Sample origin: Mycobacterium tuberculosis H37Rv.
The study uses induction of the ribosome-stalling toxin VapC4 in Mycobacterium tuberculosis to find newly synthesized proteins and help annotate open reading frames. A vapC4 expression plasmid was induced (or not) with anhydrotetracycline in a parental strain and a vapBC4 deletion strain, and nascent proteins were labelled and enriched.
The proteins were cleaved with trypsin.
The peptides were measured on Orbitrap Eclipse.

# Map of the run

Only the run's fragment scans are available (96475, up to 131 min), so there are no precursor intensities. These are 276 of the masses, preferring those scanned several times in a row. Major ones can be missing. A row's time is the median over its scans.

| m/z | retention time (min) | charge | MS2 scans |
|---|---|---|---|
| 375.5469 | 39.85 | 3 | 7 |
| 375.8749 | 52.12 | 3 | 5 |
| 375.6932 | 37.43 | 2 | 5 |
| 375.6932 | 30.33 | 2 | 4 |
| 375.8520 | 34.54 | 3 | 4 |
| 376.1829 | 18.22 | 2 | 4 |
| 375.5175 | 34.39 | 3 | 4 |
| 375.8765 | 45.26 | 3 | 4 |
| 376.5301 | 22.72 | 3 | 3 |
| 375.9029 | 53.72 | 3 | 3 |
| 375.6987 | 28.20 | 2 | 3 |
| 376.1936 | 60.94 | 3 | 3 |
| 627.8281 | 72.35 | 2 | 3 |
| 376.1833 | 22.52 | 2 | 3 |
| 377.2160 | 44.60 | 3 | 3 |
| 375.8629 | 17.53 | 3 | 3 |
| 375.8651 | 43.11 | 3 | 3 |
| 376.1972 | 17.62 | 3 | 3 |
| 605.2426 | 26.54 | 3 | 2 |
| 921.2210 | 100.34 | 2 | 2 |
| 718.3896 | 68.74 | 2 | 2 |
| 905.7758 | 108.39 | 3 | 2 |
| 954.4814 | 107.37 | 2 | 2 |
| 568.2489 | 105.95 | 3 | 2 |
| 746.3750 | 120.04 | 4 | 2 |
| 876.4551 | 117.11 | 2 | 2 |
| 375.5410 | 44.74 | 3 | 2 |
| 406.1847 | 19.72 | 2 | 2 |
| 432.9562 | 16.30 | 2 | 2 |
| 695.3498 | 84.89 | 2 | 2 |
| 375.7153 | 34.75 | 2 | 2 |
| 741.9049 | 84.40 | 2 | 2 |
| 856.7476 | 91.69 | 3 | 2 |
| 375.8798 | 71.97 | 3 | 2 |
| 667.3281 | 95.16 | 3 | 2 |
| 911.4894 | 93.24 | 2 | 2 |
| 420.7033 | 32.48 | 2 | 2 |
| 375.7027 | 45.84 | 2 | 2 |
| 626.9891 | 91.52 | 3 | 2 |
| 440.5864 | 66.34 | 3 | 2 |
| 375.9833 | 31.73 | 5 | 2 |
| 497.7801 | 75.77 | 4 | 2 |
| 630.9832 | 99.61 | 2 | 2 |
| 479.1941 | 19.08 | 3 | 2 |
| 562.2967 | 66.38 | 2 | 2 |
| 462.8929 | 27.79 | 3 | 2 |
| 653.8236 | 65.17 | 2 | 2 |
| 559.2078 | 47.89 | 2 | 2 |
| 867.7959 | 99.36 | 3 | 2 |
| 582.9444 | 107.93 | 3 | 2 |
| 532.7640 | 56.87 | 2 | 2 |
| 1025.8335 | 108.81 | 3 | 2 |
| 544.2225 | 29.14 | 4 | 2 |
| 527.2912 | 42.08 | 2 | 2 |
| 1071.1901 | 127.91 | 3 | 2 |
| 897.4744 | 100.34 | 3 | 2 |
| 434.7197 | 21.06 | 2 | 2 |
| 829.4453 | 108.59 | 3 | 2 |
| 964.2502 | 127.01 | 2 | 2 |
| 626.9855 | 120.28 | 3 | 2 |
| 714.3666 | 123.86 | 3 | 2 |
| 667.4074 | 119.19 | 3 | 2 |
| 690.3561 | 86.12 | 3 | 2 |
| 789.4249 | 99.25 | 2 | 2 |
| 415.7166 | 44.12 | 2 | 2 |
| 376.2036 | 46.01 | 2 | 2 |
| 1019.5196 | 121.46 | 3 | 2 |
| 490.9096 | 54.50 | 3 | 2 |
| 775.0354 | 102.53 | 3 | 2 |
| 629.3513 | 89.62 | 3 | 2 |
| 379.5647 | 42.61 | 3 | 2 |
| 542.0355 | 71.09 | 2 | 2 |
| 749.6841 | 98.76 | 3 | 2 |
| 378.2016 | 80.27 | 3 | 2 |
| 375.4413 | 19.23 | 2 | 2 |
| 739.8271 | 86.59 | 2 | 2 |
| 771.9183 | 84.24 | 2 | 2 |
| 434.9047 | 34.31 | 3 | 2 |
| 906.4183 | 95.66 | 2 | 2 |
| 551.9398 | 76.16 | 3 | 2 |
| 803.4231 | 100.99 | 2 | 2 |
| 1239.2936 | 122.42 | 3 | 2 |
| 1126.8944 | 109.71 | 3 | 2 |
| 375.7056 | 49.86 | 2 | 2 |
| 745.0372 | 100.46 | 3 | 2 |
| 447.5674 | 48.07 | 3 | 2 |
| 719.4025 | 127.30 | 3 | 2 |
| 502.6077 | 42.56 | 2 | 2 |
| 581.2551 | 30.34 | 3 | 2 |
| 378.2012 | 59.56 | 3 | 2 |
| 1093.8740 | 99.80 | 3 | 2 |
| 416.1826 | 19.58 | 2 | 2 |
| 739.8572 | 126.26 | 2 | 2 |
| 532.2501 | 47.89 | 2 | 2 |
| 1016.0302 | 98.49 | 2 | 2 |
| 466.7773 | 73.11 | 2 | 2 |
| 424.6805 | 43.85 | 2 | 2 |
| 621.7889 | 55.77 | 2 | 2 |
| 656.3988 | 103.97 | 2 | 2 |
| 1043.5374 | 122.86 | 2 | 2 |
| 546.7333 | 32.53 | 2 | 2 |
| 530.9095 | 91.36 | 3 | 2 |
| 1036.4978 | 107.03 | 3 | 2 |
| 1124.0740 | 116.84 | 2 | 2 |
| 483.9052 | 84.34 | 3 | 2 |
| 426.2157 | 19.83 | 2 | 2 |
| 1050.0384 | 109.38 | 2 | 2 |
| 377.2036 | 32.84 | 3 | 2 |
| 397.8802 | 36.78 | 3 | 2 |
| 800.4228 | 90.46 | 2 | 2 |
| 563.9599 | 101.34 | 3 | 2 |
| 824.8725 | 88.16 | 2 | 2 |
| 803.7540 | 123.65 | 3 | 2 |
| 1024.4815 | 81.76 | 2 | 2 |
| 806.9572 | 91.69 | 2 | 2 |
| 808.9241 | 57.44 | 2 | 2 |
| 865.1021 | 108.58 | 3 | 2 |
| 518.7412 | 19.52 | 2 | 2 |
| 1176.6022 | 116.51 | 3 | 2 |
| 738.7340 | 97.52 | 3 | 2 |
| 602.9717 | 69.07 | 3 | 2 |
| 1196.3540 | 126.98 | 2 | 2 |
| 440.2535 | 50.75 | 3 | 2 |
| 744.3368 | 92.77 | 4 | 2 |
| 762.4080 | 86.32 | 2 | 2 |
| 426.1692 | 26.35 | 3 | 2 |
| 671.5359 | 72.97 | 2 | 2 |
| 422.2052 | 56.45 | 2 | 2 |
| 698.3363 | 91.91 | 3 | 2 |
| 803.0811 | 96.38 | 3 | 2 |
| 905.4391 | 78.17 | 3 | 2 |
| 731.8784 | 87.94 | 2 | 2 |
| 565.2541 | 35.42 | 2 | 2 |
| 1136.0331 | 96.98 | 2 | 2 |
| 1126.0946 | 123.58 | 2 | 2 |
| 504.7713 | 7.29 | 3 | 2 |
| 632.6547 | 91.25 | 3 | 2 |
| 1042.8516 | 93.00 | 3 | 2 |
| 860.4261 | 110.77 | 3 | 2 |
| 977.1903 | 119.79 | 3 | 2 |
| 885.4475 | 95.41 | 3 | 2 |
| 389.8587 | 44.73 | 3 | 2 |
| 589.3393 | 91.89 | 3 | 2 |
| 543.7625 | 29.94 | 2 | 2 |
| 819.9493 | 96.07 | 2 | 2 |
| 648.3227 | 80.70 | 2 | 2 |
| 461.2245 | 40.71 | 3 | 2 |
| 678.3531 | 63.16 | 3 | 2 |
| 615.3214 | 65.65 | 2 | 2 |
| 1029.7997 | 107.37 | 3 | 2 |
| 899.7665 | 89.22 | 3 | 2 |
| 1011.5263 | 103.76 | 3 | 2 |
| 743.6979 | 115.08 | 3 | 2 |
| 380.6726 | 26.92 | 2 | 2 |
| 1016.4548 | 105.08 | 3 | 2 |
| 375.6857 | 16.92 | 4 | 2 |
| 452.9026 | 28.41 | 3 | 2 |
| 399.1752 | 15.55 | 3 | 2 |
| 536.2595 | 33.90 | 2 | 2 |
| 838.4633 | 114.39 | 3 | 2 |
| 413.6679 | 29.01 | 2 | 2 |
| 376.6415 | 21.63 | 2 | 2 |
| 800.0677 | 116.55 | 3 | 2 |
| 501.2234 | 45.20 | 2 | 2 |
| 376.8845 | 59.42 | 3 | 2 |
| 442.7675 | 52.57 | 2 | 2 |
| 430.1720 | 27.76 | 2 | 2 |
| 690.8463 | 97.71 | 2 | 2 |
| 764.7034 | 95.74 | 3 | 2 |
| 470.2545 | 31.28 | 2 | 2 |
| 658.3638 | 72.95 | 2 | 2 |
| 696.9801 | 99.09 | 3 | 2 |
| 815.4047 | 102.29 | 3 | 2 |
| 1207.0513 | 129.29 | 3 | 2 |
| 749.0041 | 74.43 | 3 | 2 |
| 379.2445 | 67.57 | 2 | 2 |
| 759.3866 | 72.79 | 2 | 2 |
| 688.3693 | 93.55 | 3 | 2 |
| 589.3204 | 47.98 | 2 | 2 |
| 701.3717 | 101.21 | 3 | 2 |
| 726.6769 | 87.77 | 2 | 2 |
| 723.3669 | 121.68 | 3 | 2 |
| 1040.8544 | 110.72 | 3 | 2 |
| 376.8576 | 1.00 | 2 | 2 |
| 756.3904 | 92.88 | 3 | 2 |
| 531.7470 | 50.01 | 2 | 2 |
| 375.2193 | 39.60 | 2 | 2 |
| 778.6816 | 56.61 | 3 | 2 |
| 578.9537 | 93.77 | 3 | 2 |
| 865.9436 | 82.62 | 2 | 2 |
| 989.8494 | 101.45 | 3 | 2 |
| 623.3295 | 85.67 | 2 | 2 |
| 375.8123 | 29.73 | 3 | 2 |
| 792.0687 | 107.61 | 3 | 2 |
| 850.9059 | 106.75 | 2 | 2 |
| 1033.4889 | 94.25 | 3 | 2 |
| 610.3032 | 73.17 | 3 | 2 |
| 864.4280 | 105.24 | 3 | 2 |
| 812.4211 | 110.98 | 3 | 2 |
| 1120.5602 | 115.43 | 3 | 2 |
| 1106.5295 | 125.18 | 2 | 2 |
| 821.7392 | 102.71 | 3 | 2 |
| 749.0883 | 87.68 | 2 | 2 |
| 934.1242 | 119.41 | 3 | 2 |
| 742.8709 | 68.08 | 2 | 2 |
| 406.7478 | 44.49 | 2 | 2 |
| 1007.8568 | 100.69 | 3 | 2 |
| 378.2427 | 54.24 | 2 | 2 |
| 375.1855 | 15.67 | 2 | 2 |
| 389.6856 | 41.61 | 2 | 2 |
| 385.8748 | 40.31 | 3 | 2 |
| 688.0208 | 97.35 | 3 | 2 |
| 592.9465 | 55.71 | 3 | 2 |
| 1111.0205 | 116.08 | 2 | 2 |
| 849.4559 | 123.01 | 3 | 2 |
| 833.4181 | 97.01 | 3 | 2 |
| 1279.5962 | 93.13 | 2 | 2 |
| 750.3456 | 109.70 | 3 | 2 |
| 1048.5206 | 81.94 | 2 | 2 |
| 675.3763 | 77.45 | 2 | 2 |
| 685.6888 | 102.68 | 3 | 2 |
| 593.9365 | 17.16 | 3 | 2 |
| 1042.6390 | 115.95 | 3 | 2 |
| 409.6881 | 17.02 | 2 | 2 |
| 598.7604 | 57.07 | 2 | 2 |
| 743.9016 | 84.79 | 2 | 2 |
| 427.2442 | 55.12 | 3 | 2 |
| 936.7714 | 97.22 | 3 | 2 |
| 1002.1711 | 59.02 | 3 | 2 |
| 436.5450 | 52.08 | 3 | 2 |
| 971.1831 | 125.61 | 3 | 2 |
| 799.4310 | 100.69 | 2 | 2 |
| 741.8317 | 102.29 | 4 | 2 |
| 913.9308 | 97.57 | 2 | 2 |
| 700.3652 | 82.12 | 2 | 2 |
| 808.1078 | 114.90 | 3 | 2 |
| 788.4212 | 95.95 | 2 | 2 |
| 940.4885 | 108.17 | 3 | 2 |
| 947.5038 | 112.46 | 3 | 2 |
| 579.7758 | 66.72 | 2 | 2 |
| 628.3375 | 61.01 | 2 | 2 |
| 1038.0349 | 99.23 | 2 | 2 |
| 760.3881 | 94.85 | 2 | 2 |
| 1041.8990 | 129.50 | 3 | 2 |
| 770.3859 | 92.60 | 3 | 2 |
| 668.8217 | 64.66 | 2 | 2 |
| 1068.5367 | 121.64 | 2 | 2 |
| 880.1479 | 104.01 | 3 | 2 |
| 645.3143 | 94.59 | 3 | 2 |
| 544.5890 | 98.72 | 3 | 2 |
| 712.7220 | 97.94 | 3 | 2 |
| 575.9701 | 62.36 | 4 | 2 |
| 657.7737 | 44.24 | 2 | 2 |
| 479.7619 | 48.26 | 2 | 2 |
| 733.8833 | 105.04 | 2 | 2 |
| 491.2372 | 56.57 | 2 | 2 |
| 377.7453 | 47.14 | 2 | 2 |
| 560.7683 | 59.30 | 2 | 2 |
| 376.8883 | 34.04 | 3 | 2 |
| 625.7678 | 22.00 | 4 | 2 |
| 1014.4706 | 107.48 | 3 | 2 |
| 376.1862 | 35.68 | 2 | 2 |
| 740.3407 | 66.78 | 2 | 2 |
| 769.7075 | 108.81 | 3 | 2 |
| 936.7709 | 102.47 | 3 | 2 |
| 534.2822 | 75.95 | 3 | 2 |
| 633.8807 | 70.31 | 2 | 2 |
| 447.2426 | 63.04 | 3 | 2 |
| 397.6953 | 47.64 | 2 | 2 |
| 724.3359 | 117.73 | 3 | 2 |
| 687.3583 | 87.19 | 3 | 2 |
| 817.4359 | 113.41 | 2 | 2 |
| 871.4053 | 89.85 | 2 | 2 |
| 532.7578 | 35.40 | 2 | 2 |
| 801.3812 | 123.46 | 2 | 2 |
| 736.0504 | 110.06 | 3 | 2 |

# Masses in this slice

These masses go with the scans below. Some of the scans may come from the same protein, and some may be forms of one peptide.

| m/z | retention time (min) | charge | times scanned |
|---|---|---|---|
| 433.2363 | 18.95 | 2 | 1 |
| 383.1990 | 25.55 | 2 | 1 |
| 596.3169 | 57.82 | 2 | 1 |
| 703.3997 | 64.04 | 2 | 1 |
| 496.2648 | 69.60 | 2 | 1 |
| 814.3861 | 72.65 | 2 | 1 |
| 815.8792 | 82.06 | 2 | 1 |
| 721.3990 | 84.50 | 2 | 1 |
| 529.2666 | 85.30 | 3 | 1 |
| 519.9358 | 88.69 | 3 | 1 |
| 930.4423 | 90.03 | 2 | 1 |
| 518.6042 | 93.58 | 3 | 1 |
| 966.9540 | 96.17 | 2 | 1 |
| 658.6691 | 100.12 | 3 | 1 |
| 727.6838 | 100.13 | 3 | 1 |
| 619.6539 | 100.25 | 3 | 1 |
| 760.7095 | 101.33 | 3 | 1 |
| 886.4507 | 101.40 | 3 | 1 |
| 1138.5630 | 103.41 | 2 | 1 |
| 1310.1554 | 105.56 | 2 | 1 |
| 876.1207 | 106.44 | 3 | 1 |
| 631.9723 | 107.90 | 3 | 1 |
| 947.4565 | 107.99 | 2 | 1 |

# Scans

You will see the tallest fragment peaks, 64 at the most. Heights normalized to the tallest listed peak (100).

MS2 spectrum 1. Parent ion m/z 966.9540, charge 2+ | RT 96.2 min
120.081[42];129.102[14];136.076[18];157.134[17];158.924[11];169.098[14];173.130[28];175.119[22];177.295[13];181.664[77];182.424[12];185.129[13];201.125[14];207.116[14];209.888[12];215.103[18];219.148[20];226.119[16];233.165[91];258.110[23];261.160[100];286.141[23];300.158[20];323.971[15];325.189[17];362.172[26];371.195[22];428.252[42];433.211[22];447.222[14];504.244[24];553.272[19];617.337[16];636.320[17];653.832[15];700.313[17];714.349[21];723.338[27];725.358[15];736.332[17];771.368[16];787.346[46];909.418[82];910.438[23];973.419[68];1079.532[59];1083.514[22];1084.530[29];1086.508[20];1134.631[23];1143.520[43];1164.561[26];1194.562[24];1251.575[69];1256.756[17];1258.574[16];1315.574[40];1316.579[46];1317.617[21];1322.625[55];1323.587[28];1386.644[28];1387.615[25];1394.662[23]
Top candidate: IFVDAAGDGIWSM(+15.99)YTNR with an M+1 precursor - near certain, 99%
From: Putative S-adenosyl-L-methionine-dependent methyltransferase Rv3767c (Rv3767c, P9WFH5)
Identified fragments: [(175.119, "y1"), (553.272, "y4"), (700.313, "y5"), (787.346, "y6"), (973.419, "y7"), (1086.508, "y8"), (1143.520, "y9"), (1258.574, "y10"), (1315.574, "y11"), (261.160, "b2"), (617.337, "b6"), (723.338, "y6-CH4SO"), (909.418, "y7-CH4SO"), (1079.532, "y9-CH4SO"), (1194.562, "y10-CH4SO"), (1251.575, "y11-CH4SO"), (771.368, "b8-H2O"), (233.165, "a2"), (258.110, "int. DAA"), (286.141, "int. VDA"), (362.172, "int. FVD"), (433.211, "int. FVDA"), (120.081, "imm(F)"), (136.076, "imm(Y)"), (1316.579, "y11 isotope")]

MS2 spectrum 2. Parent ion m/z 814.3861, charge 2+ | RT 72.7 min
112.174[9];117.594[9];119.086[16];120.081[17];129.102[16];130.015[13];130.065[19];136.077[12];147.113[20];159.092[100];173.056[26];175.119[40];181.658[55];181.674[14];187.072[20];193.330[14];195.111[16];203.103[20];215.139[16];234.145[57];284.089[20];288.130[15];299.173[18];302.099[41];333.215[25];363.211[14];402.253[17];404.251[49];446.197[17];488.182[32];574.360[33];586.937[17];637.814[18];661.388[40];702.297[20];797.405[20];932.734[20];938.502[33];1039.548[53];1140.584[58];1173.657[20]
Top candidate: DGEWTTNYSGIAVSK - near certain, 99%
From: Conserved protein (Rv1754c, O06790)
Identified fragments: [(147.113, "y1"), (234.145, "y2"), (333.215, "y3"), (404.251, "y4"), (574.360, "y6"), (661.388, "y7"), (938.502, "y9"), (1039.548, "y10"), (1140.584, "y11"), (173.056, "b2"), (302.099, "b3"), (488.182, "b4"), (129.102, "y1-H2O"), (284.089, "b3-H2O"), (187.072, "int. GE"), (203.103, "int. TT"), (136.077, "imm(Y)"), (159.092, "imm(W)")]

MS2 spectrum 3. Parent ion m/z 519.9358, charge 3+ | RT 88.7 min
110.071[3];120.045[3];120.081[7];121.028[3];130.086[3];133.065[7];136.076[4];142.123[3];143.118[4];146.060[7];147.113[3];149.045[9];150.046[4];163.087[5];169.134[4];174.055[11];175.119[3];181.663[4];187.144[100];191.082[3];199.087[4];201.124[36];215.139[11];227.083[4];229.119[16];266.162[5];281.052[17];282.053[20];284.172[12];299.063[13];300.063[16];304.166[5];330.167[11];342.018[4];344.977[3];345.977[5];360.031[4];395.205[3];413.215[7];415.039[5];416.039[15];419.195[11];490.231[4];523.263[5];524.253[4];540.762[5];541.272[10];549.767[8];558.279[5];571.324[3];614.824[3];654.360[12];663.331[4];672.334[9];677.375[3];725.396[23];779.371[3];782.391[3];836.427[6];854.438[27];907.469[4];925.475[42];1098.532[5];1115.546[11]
Top candidate: TLDLW(+3.99)AEALQEHK - very likely, 90%
From: Cyclopropane mycolic acid synthase MmaA2 (mmaA2, Q79FX6)
Identified fragments: [(147.113, "y1"), (284.172, "y2"), (413.215, "y3"), (541.272, "y4"), (654.360, "y5"), (725.396, "y6"), (854.438, "y7"), (925.475, "y8"), (1115.546, "y9"), (558.279, "y9^2"), (614.824, "y10^2"), (672.334, "y11^2"), (215.139, "b2"), (330.167, "b3"), (130.086, "y1-NH3"), (266.162, "y2-H2O"), (395.205, "y3-H2O"), (523.263, "y4-H2O"), (524.253, "y4-NH3"), (836.427, "y7-H2O"), (907.469, "y8-H2O"), (1098.532, "y9-NH3"), (549.767, "y9-NH3^2"), (663.331, "y11-H2O^2"), (187.144, "a2"), (201.124, "int. LD-CO"), (229.119, "int. LD"), (304.166, "int. LW(+3.99)"), (419.195, "int. DLW(+3.99)"), (490.231, "int. DLW(+3.99)A"), (110.071, "imm(H)")]

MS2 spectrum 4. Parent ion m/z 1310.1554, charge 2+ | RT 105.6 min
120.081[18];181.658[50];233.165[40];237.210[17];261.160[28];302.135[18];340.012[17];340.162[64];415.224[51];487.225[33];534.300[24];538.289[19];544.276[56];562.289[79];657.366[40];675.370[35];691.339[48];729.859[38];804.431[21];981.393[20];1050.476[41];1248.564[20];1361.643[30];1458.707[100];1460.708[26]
Top candidate: FIATEIFPGGQPPTIEMVEEQSAK - very likely, 90%
From: Cyclopropane mycolic acid synthase MmaA2 (mmaA2, Q79FX6)
Identified fragments: [(1050.476, "y9"), (1361.643, "y12"), (1458.707, "y13"), (729.859, "y13^2"), (261.160, "b2"), (562.289, "b5"), (675.370, "b6"), (415.224, "y4-H2O"), (544.276, "b5-H2O"), (657.366, "b6-H2O"), (804.431, "b7-H2O"), (233.165, "a2"), (302.135, "int. ATE"), (340.162, "int. PGGQ"), (538.289, "int. PPTIE"), (120.081, "imm(F)")]

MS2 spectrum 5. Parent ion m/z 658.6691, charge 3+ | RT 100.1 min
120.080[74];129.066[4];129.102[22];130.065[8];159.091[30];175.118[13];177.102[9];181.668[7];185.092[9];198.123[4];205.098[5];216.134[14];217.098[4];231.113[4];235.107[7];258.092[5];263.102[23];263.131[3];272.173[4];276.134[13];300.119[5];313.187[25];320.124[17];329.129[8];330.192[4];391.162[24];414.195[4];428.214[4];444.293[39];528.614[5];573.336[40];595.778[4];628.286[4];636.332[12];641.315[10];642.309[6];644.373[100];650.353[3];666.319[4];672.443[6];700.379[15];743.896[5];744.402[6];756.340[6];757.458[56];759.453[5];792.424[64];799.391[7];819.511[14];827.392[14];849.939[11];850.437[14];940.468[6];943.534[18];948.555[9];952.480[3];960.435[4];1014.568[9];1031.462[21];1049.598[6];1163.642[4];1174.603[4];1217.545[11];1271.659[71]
Top candidate: AGFDPSKPC(+57.02)AWLAEGLVR - near certain, 99%
From: Putative S-adenosyl-L-methionine-dependent methyltransferase Rv3767c (Rv3767c, P9WFH5)
Identified fragments: [(175.118, "y1"), (444.293, "y4"), (573.336, "y5"), (644.373, "y6"), (757.458, "y7"), (943.534, "y8"), (1014.568, "y9"), (1174.603, "y10"), (1271.659, "y11"), (636.332, "y11^2"), (700.379, "y12^2"), (743.896, "y13^2"), (792.424, "y14^2"), (849.939, "y15^2"), (129.066, "b2"), (276.134, "b3"), (391.162, "b4"), (960.435, "b9"), (1031.462, "b10"), (1217.545, "b11"), (177.102, "int. GF-CO"), (185.092, "int. PS"), (198.123, "int. SK-H2O"), (205.098, "int. GF"), (216.134, "int. SK"), (235.107, "int. FD-CO"), (258.092, "int. PC(+57.02)"), (263.102, "int. FD"), (300.119, "int. DPS"), (313.187, "int. PSK"), (320.124, "int. GFD"), (329.129, "int. PC(+57.02)A"), (428.214, "int. DPSK"), (120.080, "imm(F)"), (159.091, "imm(W)"), (744.402, "y13^2 isotope"), (850.437, "y15^2 isotope")]

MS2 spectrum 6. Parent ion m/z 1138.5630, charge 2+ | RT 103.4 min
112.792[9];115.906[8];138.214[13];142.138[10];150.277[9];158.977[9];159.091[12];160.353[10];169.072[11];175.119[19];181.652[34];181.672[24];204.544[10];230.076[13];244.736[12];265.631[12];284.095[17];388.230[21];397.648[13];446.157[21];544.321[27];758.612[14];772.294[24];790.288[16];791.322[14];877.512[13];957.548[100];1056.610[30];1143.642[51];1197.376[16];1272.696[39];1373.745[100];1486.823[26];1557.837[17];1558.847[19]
Top candidate: TDNDSWAITESVGATALGVAAAR - near certain, 99%
From: Putative S-adenosyl-L-methionine-dependent methyltransferase Rv3767c (Rv3767c, P9WFH5)
Identified fragments: [(175.119, "y1"), (388.230, "y4"), (544.321, "y6"), (957.548, "y11"), (1056.610, "y12"), (1143.642, "y13"), (1272.696, "y14"), (1373.745, "y15"), (1486.823, "y16"), (1557.837, "y17"), (446.157, "b4"), (790.288, "b7"), (772.294, "b7-H2O"), (230.076, "int. DN"), (159.091, "imm(W)"), (1558.847, "y17 isotope")]

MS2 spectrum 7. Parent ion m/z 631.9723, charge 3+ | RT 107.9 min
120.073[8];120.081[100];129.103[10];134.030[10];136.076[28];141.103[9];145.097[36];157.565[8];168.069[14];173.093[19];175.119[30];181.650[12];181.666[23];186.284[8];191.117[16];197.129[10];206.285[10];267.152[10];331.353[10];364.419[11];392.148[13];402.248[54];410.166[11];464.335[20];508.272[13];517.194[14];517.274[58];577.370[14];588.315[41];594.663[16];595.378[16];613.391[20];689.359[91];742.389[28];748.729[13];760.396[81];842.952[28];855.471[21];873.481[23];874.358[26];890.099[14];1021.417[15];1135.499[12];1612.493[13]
Top candidate: TAFFDEYFLATADAGVR - near certain, 99%
From: Putative S-adenosyl-L-methionine-dependent methyltransferase Rv3767c (Rv3767c, P9WFH5)
Identified fragments: [(175.119, "y1"), (402.248, "y4"), (517.274, "y5"), (588.315, "y6"), (689.359, "y7"), (760.396, "y8"), (873.481, "y9"), (173.093, "b2"), (874.358, "b7"), (1021.417, "b8"), (742.389, "y8-H2O"), (855.471, "y9-H2O"), (145.097, "a2"), (392.148, "int. FDE"), (120.081, "imm(F)"), (136.076, "imm(Y)")]

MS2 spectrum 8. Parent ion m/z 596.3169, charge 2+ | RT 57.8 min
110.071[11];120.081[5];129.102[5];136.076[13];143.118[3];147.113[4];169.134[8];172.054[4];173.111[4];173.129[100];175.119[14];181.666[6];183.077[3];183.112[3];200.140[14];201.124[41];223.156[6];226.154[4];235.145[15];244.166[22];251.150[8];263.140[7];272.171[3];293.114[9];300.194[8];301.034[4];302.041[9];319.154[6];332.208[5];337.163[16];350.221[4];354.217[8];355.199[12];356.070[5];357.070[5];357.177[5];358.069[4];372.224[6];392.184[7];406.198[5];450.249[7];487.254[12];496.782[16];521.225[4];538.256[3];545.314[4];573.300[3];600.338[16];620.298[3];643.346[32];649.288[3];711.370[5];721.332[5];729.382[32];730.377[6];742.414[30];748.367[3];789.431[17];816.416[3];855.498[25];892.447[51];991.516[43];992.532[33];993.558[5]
Top candidate: TVVYELDQPK - likely, 65%; alternatively TVVYEIDQPK - long shot, 30%
The sequence fits with Ile and with Leu.
From: Putative S-adenosyl-L-methionine-dependent methyltransferase Rv3767c (Rv3767c, P9WFH5) (or a close relative)
Identified fragments (best match): [(147.113, "y1"), (244.166, "y2"), (372.224, "y3"), (487.254, "y4"), (600.338, "y5"), (729.382, "y6"), (892.447, "y7"), (991.516, "y8"), (201.124, "b2"), (300.194, "b3"), (129.102, "y1-H2O"), (354.217, "y3-H2O"), (355.199, "y3-NH3"), (711.370, "y6-H2O"), (183.112, "b2-H2O"), (173.129, "a2"), (235.145, "int. VY-CO"), (263.140, "int. VY"), (293.114, "int. YE"), (357.177, "int. LDQ"), (392.184, "int. VYE"), (406.198, "int. YEL"), (521.225, "int. YELD"), (136.076, "imm(Y)")]
Probably mixed in: AQHLVPELER, 2+, precursor 596.33. Ions: y1 175.119, b3 337.163, b4 450.249, y5 643.346, y6 742.414, y7 855.498

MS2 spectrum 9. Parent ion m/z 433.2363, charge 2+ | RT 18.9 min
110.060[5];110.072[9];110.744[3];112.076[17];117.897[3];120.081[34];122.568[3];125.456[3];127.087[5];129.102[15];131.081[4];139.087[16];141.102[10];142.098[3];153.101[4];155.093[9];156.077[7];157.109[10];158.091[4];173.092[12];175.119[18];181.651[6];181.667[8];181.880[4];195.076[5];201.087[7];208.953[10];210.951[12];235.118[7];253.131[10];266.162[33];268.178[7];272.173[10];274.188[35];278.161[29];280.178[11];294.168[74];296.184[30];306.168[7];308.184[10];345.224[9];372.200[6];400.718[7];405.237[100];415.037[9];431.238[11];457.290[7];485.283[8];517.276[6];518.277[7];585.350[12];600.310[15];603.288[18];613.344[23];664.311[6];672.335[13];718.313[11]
Top candidate: RQSLQPH - toss-up, 50%
From: Cyclopropane mycolic acid synthase MmaA2 (mmaA2, Q79FX6), if the peptide is right
Identified fragments: [(156.077, "y1"), (253.131, "y2"), (372.200, "b3"), (485.283, "b4"), (613.344, "b5"), (235.118, "y2-H2O"), (457.290, "a4"), (585.350, "a5"), (110.072, "imm(H)")]

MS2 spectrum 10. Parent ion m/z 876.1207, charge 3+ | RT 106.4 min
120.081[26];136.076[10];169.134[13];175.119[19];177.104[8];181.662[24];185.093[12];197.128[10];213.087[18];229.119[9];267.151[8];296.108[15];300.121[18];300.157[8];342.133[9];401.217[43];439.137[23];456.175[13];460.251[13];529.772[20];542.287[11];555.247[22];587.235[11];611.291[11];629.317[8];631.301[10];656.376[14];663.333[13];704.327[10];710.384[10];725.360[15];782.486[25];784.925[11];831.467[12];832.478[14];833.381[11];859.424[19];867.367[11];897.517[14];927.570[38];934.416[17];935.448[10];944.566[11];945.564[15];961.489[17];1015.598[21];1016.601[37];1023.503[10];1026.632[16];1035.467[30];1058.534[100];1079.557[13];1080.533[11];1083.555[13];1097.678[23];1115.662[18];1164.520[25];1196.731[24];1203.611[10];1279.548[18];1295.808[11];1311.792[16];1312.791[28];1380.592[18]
Top candidate: IDALSRPGSWLASNVPGAGFLDPER with an M+1 precursor - very likely, 90%
From: Putative S-adenosyl-L-methionine-dependent methyltransferase Rv3767c (Rv3767c, P9WFH5)
Identified fragments: [(175.119, "y1"), (401.217, "y3"), (629.317, "y5"), (961.489, "y9"), (1058.534, "y10"), (529.772, "y10^2"), (229.119, "b2"), (300.157, "b3"), (656.376, "b6"), (1083.555, "b10"), (542.287, "b10^2"), (342.133, "int. DPE"), (120.081, "imm(F)")]

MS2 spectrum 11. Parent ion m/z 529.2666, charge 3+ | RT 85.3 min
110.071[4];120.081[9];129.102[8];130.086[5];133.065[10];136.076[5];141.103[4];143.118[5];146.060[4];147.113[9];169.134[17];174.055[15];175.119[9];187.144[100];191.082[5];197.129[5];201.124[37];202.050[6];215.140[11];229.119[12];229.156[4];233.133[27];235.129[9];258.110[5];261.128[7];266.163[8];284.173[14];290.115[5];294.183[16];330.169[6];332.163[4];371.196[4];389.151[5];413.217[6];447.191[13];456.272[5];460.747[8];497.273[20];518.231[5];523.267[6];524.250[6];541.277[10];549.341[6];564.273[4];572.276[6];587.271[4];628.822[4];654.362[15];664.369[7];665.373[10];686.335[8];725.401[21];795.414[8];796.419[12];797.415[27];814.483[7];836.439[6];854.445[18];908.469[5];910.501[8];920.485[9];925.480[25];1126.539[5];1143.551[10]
Compared with scan 3, this peptide measures about 27.99 Da heavier. Recurring here: that scan's y1, y2, y3, y4, y5, y6, y7 and y8. Shifted by that mass, divided by the ion's charge: that scan's y9 to 1143.551, y9^2 to 572.276, y10^2 to 628.822, y11^2 to 686.335.
Top candidate: TLDLW(+31.99)AEALQEHK - very likely, 90%
From: Cyclopropane mycolic acid synthase MmaA2 (mmaA2, Q79FX6)
Identified fragments: [(147.113, "y1"), (284.173, "y2"), (413.217, "y3"), (541.277, "y4"), (654.362, "y5"), (725.401, "y6"), (854.445, "y7"), (925.480, "y8"), (1143.551, "y9"), (572.276, "y9^2"), (628.822, "y10^2"), (686.335, "y11^2"), (215.140, "b2"), (330.169, "b3"), (129.102, "y1-H2O"), (130.086, "y1-NH3"), (266.163, "y2-H2O"), (524.250, "y4-NH3"), (836.439, "y7-H2O"), (197.129, "b2-H2O"), (187.144, "a2"), (523.267, "prec-H2O^3"), (201.124, "int. LD-CO"), (229.119, "int. LD"), (258.110, "int. QE"), (290.115, "int. W(+31.99)A"), (332.163, "int. LW(+31.99)"), (371.196, "int. LQE"), (447.191, "int. DLW(+31.99)"), (518.231, "int. DLW(+31.99)A"), (110.071, "imm(H)")]

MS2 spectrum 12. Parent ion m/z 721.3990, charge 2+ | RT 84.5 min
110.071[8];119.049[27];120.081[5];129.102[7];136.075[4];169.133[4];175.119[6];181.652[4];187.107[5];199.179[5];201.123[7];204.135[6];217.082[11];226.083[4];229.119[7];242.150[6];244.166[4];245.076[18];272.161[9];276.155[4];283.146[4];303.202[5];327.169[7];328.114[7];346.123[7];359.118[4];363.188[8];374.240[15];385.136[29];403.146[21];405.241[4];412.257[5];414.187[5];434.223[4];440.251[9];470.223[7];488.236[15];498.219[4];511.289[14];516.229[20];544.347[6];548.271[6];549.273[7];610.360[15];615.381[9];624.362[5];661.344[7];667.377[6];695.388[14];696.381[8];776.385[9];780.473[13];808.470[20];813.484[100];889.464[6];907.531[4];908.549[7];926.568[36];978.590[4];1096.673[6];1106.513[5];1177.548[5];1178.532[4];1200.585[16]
Top candidate: DETGIIPTAGIAVGK - near certain, 99%
From: Conserved protein (Rv1754c, O06790)
Identified fragments: [(204.135, "y2"), (303.202, "y3"), (374.240, "y4"), (544.347, "y6"), (615.381, "y7"), (813.484, "y9"), (926.568, "y10"), (1096.673, "y12"), (245.076, "b2"), (346.123, "b3"), (403.146, "b4"), (516.229, "b5"), (129.102, "y1-H2O"), (187.107, "y2-NH3"), (908.549, "y10-H2O"), (328.114, "b3-H2O"), (385.136, "b4-H2O"), (498.219, "b5-H2O"), (217.082, "a2"), (488.236, "a5"), (242.150, "int. AGI"), (272.161, "int. TGI"), (327.169, "int. PTAG"), (440.251, "int. PTAGI"), (511.289, "int. PTAGIA")]
Probably mixed in: IDGRPVGIVANQPTHFAGC(+57.02)LDINASEK, 4+, precursor 720.62. Ions: b2 229.119, y2 276.155, y3 363.188, y4 434.223, y5 548.271, b7 695.388, b8 808.470, y8 889.464, b9 907.531, y10 1106.513, y11 1177.548

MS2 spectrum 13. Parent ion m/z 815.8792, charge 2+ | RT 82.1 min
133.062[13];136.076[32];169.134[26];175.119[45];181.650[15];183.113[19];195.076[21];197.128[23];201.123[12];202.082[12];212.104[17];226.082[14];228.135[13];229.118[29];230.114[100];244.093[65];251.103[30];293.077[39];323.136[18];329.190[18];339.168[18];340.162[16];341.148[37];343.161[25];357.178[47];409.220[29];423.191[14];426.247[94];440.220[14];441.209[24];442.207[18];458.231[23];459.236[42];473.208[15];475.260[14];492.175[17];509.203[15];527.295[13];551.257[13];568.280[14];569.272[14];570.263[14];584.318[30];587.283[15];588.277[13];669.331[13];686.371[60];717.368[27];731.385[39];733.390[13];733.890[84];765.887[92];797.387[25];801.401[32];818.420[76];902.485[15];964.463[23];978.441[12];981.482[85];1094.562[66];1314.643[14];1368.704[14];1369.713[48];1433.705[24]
Top candidate: SNDGYLYSFGTPPGR - near certain, 99%
From: Conserved protein (Rv1754c, O06790)
Identified fragments: [(175.119, "y1"), (329.190, "y3"), (426.247, "y4"), (527.295, "y5"), (584.318, "y6"), (731.385, "y7"), (818.420, "y8"), (981.482, "y9"), (1094.562, "y10"), (1314.643, "y12"), (202.082, "b2"), (409.220, "y4-NH3"), (964.463, "y9-NH3"), (440.220, "int. YLY"), (136.076, "imm(Y)")]

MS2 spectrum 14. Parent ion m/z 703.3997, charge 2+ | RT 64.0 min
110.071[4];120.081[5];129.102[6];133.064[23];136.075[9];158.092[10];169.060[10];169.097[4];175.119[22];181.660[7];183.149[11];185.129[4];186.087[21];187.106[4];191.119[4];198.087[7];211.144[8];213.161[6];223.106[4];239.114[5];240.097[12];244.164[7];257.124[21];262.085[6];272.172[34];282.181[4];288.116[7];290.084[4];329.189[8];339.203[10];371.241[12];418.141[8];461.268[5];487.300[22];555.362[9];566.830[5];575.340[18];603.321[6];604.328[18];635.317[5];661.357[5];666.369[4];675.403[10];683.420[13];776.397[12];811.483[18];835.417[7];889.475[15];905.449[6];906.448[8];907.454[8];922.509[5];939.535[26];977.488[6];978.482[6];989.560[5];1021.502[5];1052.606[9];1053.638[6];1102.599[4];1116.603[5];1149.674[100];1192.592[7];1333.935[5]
Top candidate: NAAPLQQQALVPR - near certain, 99%
From: Conserved protein (Rv1754c, O06790)
Identified fragments: [(175.119, "y1"), (272.172, "y2"), (371.241, "y3"), (555.362, "y5"), (683.420, "y6"), (811.483, "y7"), (939.535, "y8"), (1149.674, "y10"), (575.340, "y10^2"), (186.087, "b2"), (257.124, "b3"), (922.509, "y8-NH3"), (566.830, "y10-NH3^2"), (169.060, "b2-NH3"), (239.114, "b3-H2O"), (240.097, "b3-NH3"), (905.449, "b9-NH3"), (158.092, "a2"), (169.097, "int. AP"), (183.149, "int. PL-CO"), (185.129, "int. AL"), (211.144, "int. PL"), (213.161, "int. LV"), (282.181, "int. APL"), (339.203, "int. PLQ")]

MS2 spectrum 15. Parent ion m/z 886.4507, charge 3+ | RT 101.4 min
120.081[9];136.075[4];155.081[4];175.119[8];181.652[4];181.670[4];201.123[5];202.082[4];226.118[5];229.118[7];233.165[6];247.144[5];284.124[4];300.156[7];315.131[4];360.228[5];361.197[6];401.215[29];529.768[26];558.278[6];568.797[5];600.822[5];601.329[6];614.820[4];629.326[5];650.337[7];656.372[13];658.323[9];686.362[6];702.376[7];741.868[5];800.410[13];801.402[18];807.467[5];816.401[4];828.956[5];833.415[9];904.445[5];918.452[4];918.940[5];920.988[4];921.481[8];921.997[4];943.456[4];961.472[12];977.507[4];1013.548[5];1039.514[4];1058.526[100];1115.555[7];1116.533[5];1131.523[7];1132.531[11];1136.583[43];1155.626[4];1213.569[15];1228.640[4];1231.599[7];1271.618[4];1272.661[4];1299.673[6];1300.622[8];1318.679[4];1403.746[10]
Top candidate: IDALSRPGSW(+31.99)LASNVPGAGFLDPER - very likely, 85%
From: Putative S-adenosyl-L-methionine-dependent methyltransferase Rv3767c (Rv3767c, P9WFH5)
Identified fragments: [(175.119, "y1"), (401.215, "y3"), (629.326, "y5"), (833.415, "y7"), (904.445, "y8"), (961.472, "y9"), (1058.526, "y10"), (529.768, "y10^2"), (229.118, "b2"), (300.156, "b3"), (656.372, "b6"), (1115.555, "b10"), (558.278, "b10^2"), (1228.640, "b11"), (614.820, "b11^2"), (1299.673, "b12"), (650.337, "b12^2"), (800.410, "b15^2"), (943.456, "y9-H2O"), (741.868, "b14-H2O^2"), (201.123, "a2"), (155.081, "int. PG"), (202.082, "int. SN"), (226.118, "int. PGA"), (120.081, "imm(F)")]

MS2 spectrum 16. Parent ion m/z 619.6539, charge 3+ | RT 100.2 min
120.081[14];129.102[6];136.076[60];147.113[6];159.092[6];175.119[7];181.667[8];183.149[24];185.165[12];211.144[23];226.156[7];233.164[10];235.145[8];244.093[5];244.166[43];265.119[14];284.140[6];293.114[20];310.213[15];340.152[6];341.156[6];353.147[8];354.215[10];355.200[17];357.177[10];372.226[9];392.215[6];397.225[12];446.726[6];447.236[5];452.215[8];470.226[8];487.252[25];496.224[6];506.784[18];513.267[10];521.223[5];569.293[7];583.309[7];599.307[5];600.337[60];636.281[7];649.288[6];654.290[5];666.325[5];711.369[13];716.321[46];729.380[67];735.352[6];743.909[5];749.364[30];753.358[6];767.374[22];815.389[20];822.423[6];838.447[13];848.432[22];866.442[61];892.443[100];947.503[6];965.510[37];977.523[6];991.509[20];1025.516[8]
Top candidate: LPWPDGTVVYELDQPK - near certain, 99%
From: Putative S-adenosyl-L-methionine-dependent methyltransferase Rv3767c (Rv3767c, P9WFH5)
Identified fragments: [(147.113, "y1"), (244.166, "y2"), (372.226, "y3"), (487.252, "y4"), (600.337, "y5"), (729.380, "y6"), (892.443, "y7"), (446.726, "y7^2"), (991.509, "y8"), (211.144, "b2"), (397.225, "b3"), (666.325, "b6"), (767.374, "b7"), (866.442, "b8"), (965.510, "b9"), (129.102, "y1-H2O"), (226.156, "y2-H2O"), (354.215, "y3-H2O"), (355.200, "y3-NH3"), (470.226, "y4-NH3"), (583.309, "y5-NH3"), (711.369, "y6-H2O"), (815.389, "y14-NH3^2"), (749.364, "b7-H2O"), (848.432, "b8-H2O"), (947.503, "b9-H2O"), (183.149, "a2"), (838.447, "a8"), (244.093, "int. DQ"), (265.119, "int. YE-CO"), (284.140, "int. PW"), (293.114, "int. YE"), (357.177, "int. LDQ"), (496.224, "int. PWPD"), (521.223, "int. YELD"), (569.293, "int. PDGTVV"), (654.290, "int. PWPDGT"), (136.076, "imm(Y)"), (159.092, "imm(W)")]

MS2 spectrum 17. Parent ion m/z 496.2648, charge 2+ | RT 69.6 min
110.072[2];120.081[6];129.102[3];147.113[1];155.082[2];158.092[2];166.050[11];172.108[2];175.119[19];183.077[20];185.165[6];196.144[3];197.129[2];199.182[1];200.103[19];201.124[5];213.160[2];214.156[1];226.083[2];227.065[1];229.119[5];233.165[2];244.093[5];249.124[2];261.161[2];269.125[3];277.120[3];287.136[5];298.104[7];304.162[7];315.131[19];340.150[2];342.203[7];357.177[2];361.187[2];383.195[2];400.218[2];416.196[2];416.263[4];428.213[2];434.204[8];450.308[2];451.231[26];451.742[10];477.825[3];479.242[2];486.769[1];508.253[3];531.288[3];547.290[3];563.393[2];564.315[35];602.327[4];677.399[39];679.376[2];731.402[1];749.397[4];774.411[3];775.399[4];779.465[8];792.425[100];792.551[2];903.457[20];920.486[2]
Top candidate: AQDLLFER - near certain, 99%
From: Putative S-adenosyl-L-methionine-dependent methyltransferase Rv3767c (Rv3767c, P9WFH5)
Identified fragments: [(175.119, "y1"), (304.162, "y2"), (451.231, "y3"), (564.315, "y4"), (677.399, "y5"), (792.425, "y6"), (920.486, "y7"), (200.103, "b2"), (315.131, "b3"), (428.213, "b4"), (158.092, "y1-NH3"), (434.204, "y3-NH3"), (547.290, "y4-NH3"), (774.411, "y6-H2O"), (775.399, "y6-NH3"), (903.457, "y7-NH3"), (451.742, "y7-H2O^2"), (183.077, "b2-NH3"), (298.104, "b3-NH3"), (172.108, "a2"), (287.136, "a3"), (400.218, "a4"), (201.124, "int. DL-CO"), (229.119, "int. DL"), (233.165, "int. LF-CO"), (244.093, "int. QD"), (249.124, "int. FE-CO"), (261.161, "int. LF"), (277.120, "int. FE"), (342.203, "int. DLL"), (357.177, "int. QDL"), (120.081, "imm(F)")]

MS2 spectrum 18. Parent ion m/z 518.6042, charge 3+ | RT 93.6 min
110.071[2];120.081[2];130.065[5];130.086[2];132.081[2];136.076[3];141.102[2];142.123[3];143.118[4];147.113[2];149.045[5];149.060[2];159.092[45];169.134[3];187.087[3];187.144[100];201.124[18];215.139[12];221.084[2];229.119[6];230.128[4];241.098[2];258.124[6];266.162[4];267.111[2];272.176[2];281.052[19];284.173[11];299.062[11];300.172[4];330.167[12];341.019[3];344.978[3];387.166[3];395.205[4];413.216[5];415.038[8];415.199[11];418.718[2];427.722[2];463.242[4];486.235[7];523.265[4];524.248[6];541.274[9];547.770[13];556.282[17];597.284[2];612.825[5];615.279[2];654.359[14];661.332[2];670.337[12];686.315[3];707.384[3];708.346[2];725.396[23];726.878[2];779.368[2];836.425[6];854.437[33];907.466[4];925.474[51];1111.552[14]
Relative to scan 3, this peptide measures about 3.99 Da lighter. The peaks in common include that scan's y1, y2, y3, y4, y5, y6, y7 and y8. Moved by the same mass, divided by the ion's charge: scan 3's y9 to 1111.552, y9^2 to 556.282, y10^2 to 612.825, y11^2 to 670.337.
Top candidate: TLDLWAEALQEHK - near certain, 99%
From: Cyclopropane mycolic acid synthase MmaA2 (mmaA2, Q79FX6)
Identified fragments: [(147.113, "y1"), (284.173, "y2"), (413.216, "y3"), (541.274, "y4"), (654.359, "y5"), (725.396, "y6"), (854.437, "y7"), (427.722, "y7^2"), (925.474, "y8"), (463.242, "y8^2"), (1111.552, "y9"), (556.282, "y9^2"), (612.825, "y10^2"), (670.337, "y11^2"), (726.878, "y12^2"), (215.139, "b2"), (330.167, "b3"), (130.086, "y1-NH3"), (266.162, "y2-H2O"), (395.205, "y3-H2O"), (523.265, "y4-H2O"), (524.248, "y4-NH3"), (707.384, "y6-H2O"), (836.425, "y7-H2O"), (418.718, "y7-H2O^2"), (907.466, "y8-H2O"), (547.770, "y9-NH3^2"), (661.332, "y11-H2O^2"), (187.144, "a2"), (201.124, "int. LD-CO"), (229.119, "int. LD"), (230.128, "int. WA-CO"), (258.124, "int. WA"), (267.111, "int. EH"), (272.176, "int. LW-CO"), (300.172, "int. LW"), (387.166, "int. WAE"), (415.199, "int. DLW"), (486.235, "int. DLWA"), (110.071, "imm(H)"), (159.092, "imm(W)")]

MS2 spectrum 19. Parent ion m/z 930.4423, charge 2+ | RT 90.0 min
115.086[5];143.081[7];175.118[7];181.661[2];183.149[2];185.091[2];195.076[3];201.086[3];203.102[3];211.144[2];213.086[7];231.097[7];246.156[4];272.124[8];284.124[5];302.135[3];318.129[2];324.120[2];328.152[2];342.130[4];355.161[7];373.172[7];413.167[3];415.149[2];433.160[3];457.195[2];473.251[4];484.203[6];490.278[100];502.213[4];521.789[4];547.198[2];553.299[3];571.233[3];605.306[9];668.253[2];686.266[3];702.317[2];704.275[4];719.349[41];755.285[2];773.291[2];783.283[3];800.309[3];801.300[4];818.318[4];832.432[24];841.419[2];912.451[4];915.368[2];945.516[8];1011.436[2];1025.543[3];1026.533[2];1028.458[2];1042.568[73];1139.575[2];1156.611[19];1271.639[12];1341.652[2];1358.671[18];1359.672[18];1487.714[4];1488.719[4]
Top candidate: AAETESDNPLINDPFAR - near certain, 99%
From: Putative S-adenosyl-L-methionine-dependent methyltransferase Rv3767c (Rv3767c, P9WFH5)
Identified fragments: [(175.118, "y1"), (246.156, "y2"), (490.278, "y4"), (605.306, "y5"), (719.349, "y6"), (832.432, "y7"), (945.516, "y8"), (1042.568, "y9"), (521.789, "y9^2"), (1156.611, "y10"), (1271.639, "y11"), (1358.671, "y12"), (1487.714, "y13"), (143.081, "b2"), (272.124, "b3"), (373.172, "b4"), (502.213, "b5"), (704.275, "b7"), (818.318, "b8"), (915.368, "b9"), (1028.458, "b10"), (473.251, "y4-NH3"), (702.317, "y6-NH3"), (1025.543, "y9-NH3"), (1139.575, "y10-NH3"), (1341.652, "y12-NH3"), (355.161, "b4-H2O"), (484.203, "b5-H2O"), (571.233, "b6-H2O"), (686.266, "b7-H2O"), (800.309, "b8-H2O"), (1011.436, "b10-NH3"), (115.086, "a2"), (183.149, "int. PL-CO"), (185.091, "int. DP-CO"), (201.086, "int. AE"), (203.102, "int. ET-CO"), (211.144, "int. PL"), (213.086, "int. DP"), (231.097, "int. ET"), (284.124, "int. AET-H2O"), (302.135, "int. AET"), (318.129, "int. TES"), (433.160, "int. TESD"), (553.299, "int. PLIND"), (1359.672, "y12 isotope"), (1488.719, "y13 isotope")]

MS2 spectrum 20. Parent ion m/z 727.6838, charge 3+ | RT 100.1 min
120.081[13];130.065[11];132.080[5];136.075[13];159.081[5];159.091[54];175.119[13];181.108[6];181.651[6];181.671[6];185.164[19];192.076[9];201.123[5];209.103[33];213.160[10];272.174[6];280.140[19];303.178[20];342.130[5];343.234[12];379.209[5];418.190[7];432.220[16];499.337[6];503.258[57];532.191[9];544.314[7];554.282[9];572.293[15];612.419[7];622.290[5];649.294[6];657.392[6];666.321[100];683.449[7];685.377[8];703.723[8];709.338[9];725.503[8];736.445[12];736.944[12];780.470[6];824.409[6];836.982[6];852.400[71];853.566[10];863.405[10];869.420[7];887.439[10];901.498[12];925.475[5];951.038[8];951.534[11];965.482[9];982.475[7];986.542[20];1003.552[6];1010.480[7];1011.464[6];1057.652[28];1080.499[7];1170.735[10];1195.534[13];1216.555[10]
Top candidate: LVETEISDVDDLWYAEQR - near certain, 99%
From: Putative S-adenosyl-L-methionine-dependent methyltransferase Rv3767c (Rv3767c, P9WFH5)
Identified fragments: [(175.119, "y1"), (303.178, "y2"), (432.220, "y3"), (503.258, "y4"), (666.321, "y5"), (852.400, "y6"), (965.482, "y7"), (1195.534, "y9"), (213.160, "b2"), (572.293, "b5"), (685.377, "b6"), (887.439, "b8"), (1216.555, "b11"), (649.294, "y5-NH3"), (418.190, "y6-NH3^2"), (554.282, "b5-H2O"), (869.420, "b8-H2O"), (185.164, "a2"), (201.123, "int. IS"), (136.075, "imm(Y)"), (159.091, "imm(W)")]
Probably mixed in: AHAVENSPGFLGFQLLRPVK, 3+, precursor 727.40. Ions: b2 209.103, b3 280.140, y3 343.234, b4 379.209, y4 499.337, y5 612.419, b6 622.290, y6 725.503, y7 853.566, b9 863.405, y9 1057.652, y10 1170.735

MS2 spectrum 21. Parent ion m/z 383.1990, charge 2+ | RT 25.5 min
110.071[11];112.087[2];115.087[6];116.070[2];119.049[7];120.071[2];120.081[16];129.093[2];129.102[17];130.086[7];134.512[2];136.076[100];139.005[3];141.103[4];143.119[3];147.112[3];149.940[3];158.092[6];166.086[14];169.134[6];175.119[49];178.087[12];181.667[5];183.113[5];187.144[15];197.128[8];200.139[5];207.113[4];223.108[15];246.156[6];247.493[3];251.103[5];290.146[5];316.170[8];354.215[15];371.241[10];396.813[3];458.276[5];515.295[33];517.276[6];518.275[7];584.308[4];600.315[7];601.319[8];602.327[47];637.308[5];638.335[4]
Top candidate: YSGSPVR - near certain, 99%
From: Conserved protein (Rv1754c, O06790)
Identified fragments: [(175.119, "y1"), (371.241, "y3"), (458.276, "y4"), (515.295, "y5"), (602.327, "y6"), (251.103, "b2"), (158.092, "y1-NH3"), (354.215, "y3-NH3"), (223.108, "a2"), (169.134, "int. PV-CO"), (197.128, "int. PV"), (112.087, "imm(R-NH3)"), (136.076, "imm(Y)")]

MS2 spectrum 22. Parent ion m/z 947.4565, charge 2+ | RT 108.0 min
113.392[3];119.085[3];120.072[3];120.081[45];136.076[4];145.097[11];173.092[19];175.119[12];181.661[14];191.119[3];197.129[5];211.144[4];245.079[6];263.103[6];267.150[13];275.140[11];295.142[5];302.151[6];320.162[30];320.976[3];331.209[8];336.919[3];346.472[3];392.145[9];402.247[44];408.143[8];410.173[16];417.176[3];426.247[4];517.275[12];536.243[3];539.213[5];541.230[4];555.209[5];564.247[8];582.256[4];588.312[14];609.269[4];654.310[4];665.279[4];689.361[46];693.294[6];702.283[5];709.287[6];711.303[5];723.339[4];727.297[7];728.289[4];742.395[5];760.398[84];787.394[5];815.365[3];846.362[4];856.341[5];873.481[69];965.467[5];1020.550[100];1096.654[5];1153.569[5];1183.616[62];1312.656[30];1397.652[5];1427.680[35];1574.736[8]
Same neutral mass as scan 7, at another charge and at about the same time. Recurring here: that scan's b2, y1, y4, y5, y6, y7, y8 and y9.
Top candidate: TAFFDEYFLATADAGVR - near certain, 99%
From: Putative S-adenosyl-L-methionine-dependent methyltransferase Rv3767c (Rv3767c, P9WFH5)
Identified fragments: [(175.119, "y1"), (331.209, "y3"), (402.247, "y4"), (517.275, "y5"), (588.312, "y6"), (689.361, "y7"), (760.398, "y8"), (873.481, "y9"), (1020.550, "y10"), (1183.616, "y11"), (1312.656, "y12"), (1427.680, "y13"), (173.092, "b2"), (320.162, "b3"), (582.256, "b5"), (711.303, "b6"), (302.151, "b3-H2O"), (564.247, "b5-H2O"), (693.294, "b6-H2O"), (145.097, "a2"), (245.079, "int. DE"), (263.103, "int. FD"), (392.145, "int. FDE"), (408.143, "int. DEY"), (410.173, "int. FFD"), (539.213, "int. FFDE"), (555.209, "int. FDEY"), (120.081, "imm(F)"), (136.076, "imm(Y)")]

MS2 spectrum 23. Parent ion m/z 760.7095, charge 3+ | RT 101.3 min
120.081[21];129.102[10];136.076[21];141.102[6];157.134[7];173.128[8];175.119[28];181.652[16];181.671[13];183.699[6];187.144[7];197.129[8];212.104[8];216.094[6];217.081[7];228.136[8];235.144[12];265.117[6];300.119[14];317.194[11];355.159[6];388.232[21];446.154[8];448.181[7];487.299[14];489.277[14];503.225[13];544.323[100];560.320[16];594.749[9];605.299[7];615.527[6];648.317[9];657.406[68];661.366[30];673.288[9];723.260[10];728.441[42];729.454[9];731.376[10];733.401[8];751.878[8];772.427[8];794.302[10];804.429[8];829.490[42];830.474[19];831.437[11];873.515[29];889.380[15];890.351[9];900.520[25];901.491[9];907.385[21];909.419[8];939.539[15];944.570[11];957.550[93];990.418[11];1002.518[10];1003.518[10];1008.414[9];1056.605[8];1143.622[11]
Against scan 6, this peptide measures about 4.00 Da heavier. The peaks in common include that scan's b4, y1, y4, y6, y11 and y12.
Top candidate: TDNDSW(+3.99)AITESVGATALGVAAAR - very likely, 85%
From: Putative S-adenosyl-L-methionine-dependent methyltransferase Rv3767c (Rv3767c, P9WFH5)
Identified fragments: [(175.119, "y1"), (317.194, "y3"), (388.232, "y4"), (487.299, "y5"), (544.323, "y6"), (657.406, "y7"), (728.441, "y8"), (829.490, "y9"), (900.520, "y10"), (957.550, "y11"), (1056.605, "y12"), (217.081, "b2"), (446.154, "b4"), (723.260, "b6"), (794.302, "b7"), (907.385, "b8"), (1008.414, "b9"), (939.539, "y11-H2O"), (889.380, "b8-H2O"), (890.351, "b8-NH3"), (990.418, "b9-H2O"), (228.136, "int. VGA")]

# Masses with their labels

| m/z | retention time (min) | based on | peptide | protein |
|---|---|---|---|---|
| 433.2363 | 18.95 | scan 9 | RQSLQPH (uncertain) | mmaA2, if the peptide is right |
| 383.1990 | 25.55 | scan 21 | YSGSPVR | Conserved protein (O06790) |
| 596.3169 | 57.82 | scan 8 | TVVYELDQPK (I or L uncertain) | Rv3767c (or a close relative) |
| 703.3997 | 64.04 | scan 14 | NAAPLQQQALVPR | Conserved protein (O06790) |
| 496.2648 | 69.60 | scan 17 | AQDLLFER | Rv3767c |
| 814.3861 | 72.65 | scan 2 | DGEWTTNYSGIAVSK | Conserved protein (O06790) |
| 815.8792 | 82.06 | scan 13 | SNDGYLYSFGTPPGR | Conserved protein (O06790) |
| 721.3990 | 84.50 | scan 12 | DETGIIPTAGIAVGK | Conserved protein (O06790) |
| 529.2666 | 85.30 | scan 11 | TLDLW(+31.99)AEALQEHK | mmaA2 |
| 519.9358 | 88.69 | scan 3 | TLDLW(+3.99)AEALQEHK | mmaA2 |
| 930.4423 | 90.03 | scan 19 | AAETESDNPLINDPFAR | Rv3767c |
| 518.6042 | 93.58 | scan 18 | TLDLWAEALQEHK | mmaA2 |
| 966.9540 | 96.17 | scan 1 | IFVDAAGDGIWSM(+15.99)YTNR with an M+1 precursor | Rv3767c |
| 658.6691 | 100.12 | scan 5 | AGFDPSKPC(+57.02)AWLAEGLVR | Rv3767c |
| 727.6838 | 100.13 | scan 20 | LVETEISDVDDLWYAEQR | Rv3767c |
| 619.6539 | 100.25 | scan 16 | LPWPDGTVVYELDQPK | Rv3767c |
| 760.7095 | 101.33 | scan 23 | TDNDSW(+3.99)AITESVGATALGVAAAR | Rv3767c |
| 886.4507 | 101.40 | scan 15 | IDALSRPGSW(+31.99)LASNVPGAGFLDPER | Rv3767c |
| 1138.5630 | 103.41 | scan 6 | TDNDSWAITESVGATALGVAAAR | Rv3767c |
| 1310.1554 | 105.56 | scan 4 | FIATEIFPGGQPPTIEMVEEQSAK | mmaA2 |
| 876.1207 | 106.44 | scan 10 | IDALSRPGSWLASNVPGAGFLDPER with an M+1 precursor | Rv3767c |
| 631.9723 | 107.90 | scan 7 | TAFFDEYFLATADAGVR | Rv3767c |
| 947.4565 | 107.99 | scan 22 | TAFFDEYFLATADAGVR | Rv3767c |

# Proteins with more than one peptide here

- Scans 1, 5, 6, 7, 8, 10, 15, 16, 17, 19, 20, 22 and 23: 10 peptides of Putative S-adenosyl-L-methionine-dependent methyltransferase Rv3767c (Rv3767c, P9WFH5). These scans cover residues 4-60, 88-104, 120-135, 173-190, 196-228 and 246-263 of its 314 residues. 1 of the peptides could also come from a close relative.
- Scans 2, 12, 13, 14 and 21: 5 peptides of Conserved protein (Rv1754c, O06790). These scans cover residues 160-172, 309-315, 332-346, 361-375 and 416-430 of its 563 residues.
- Scans 3, 4, 11 and 18: 2 peptides of Cyclopropane mycolic acid synthase MmaA2 (mmaA2, Q79FX6). These scans cover residues 194-217 and 235-247 of its 287 residues. Scan 9 may belong here too.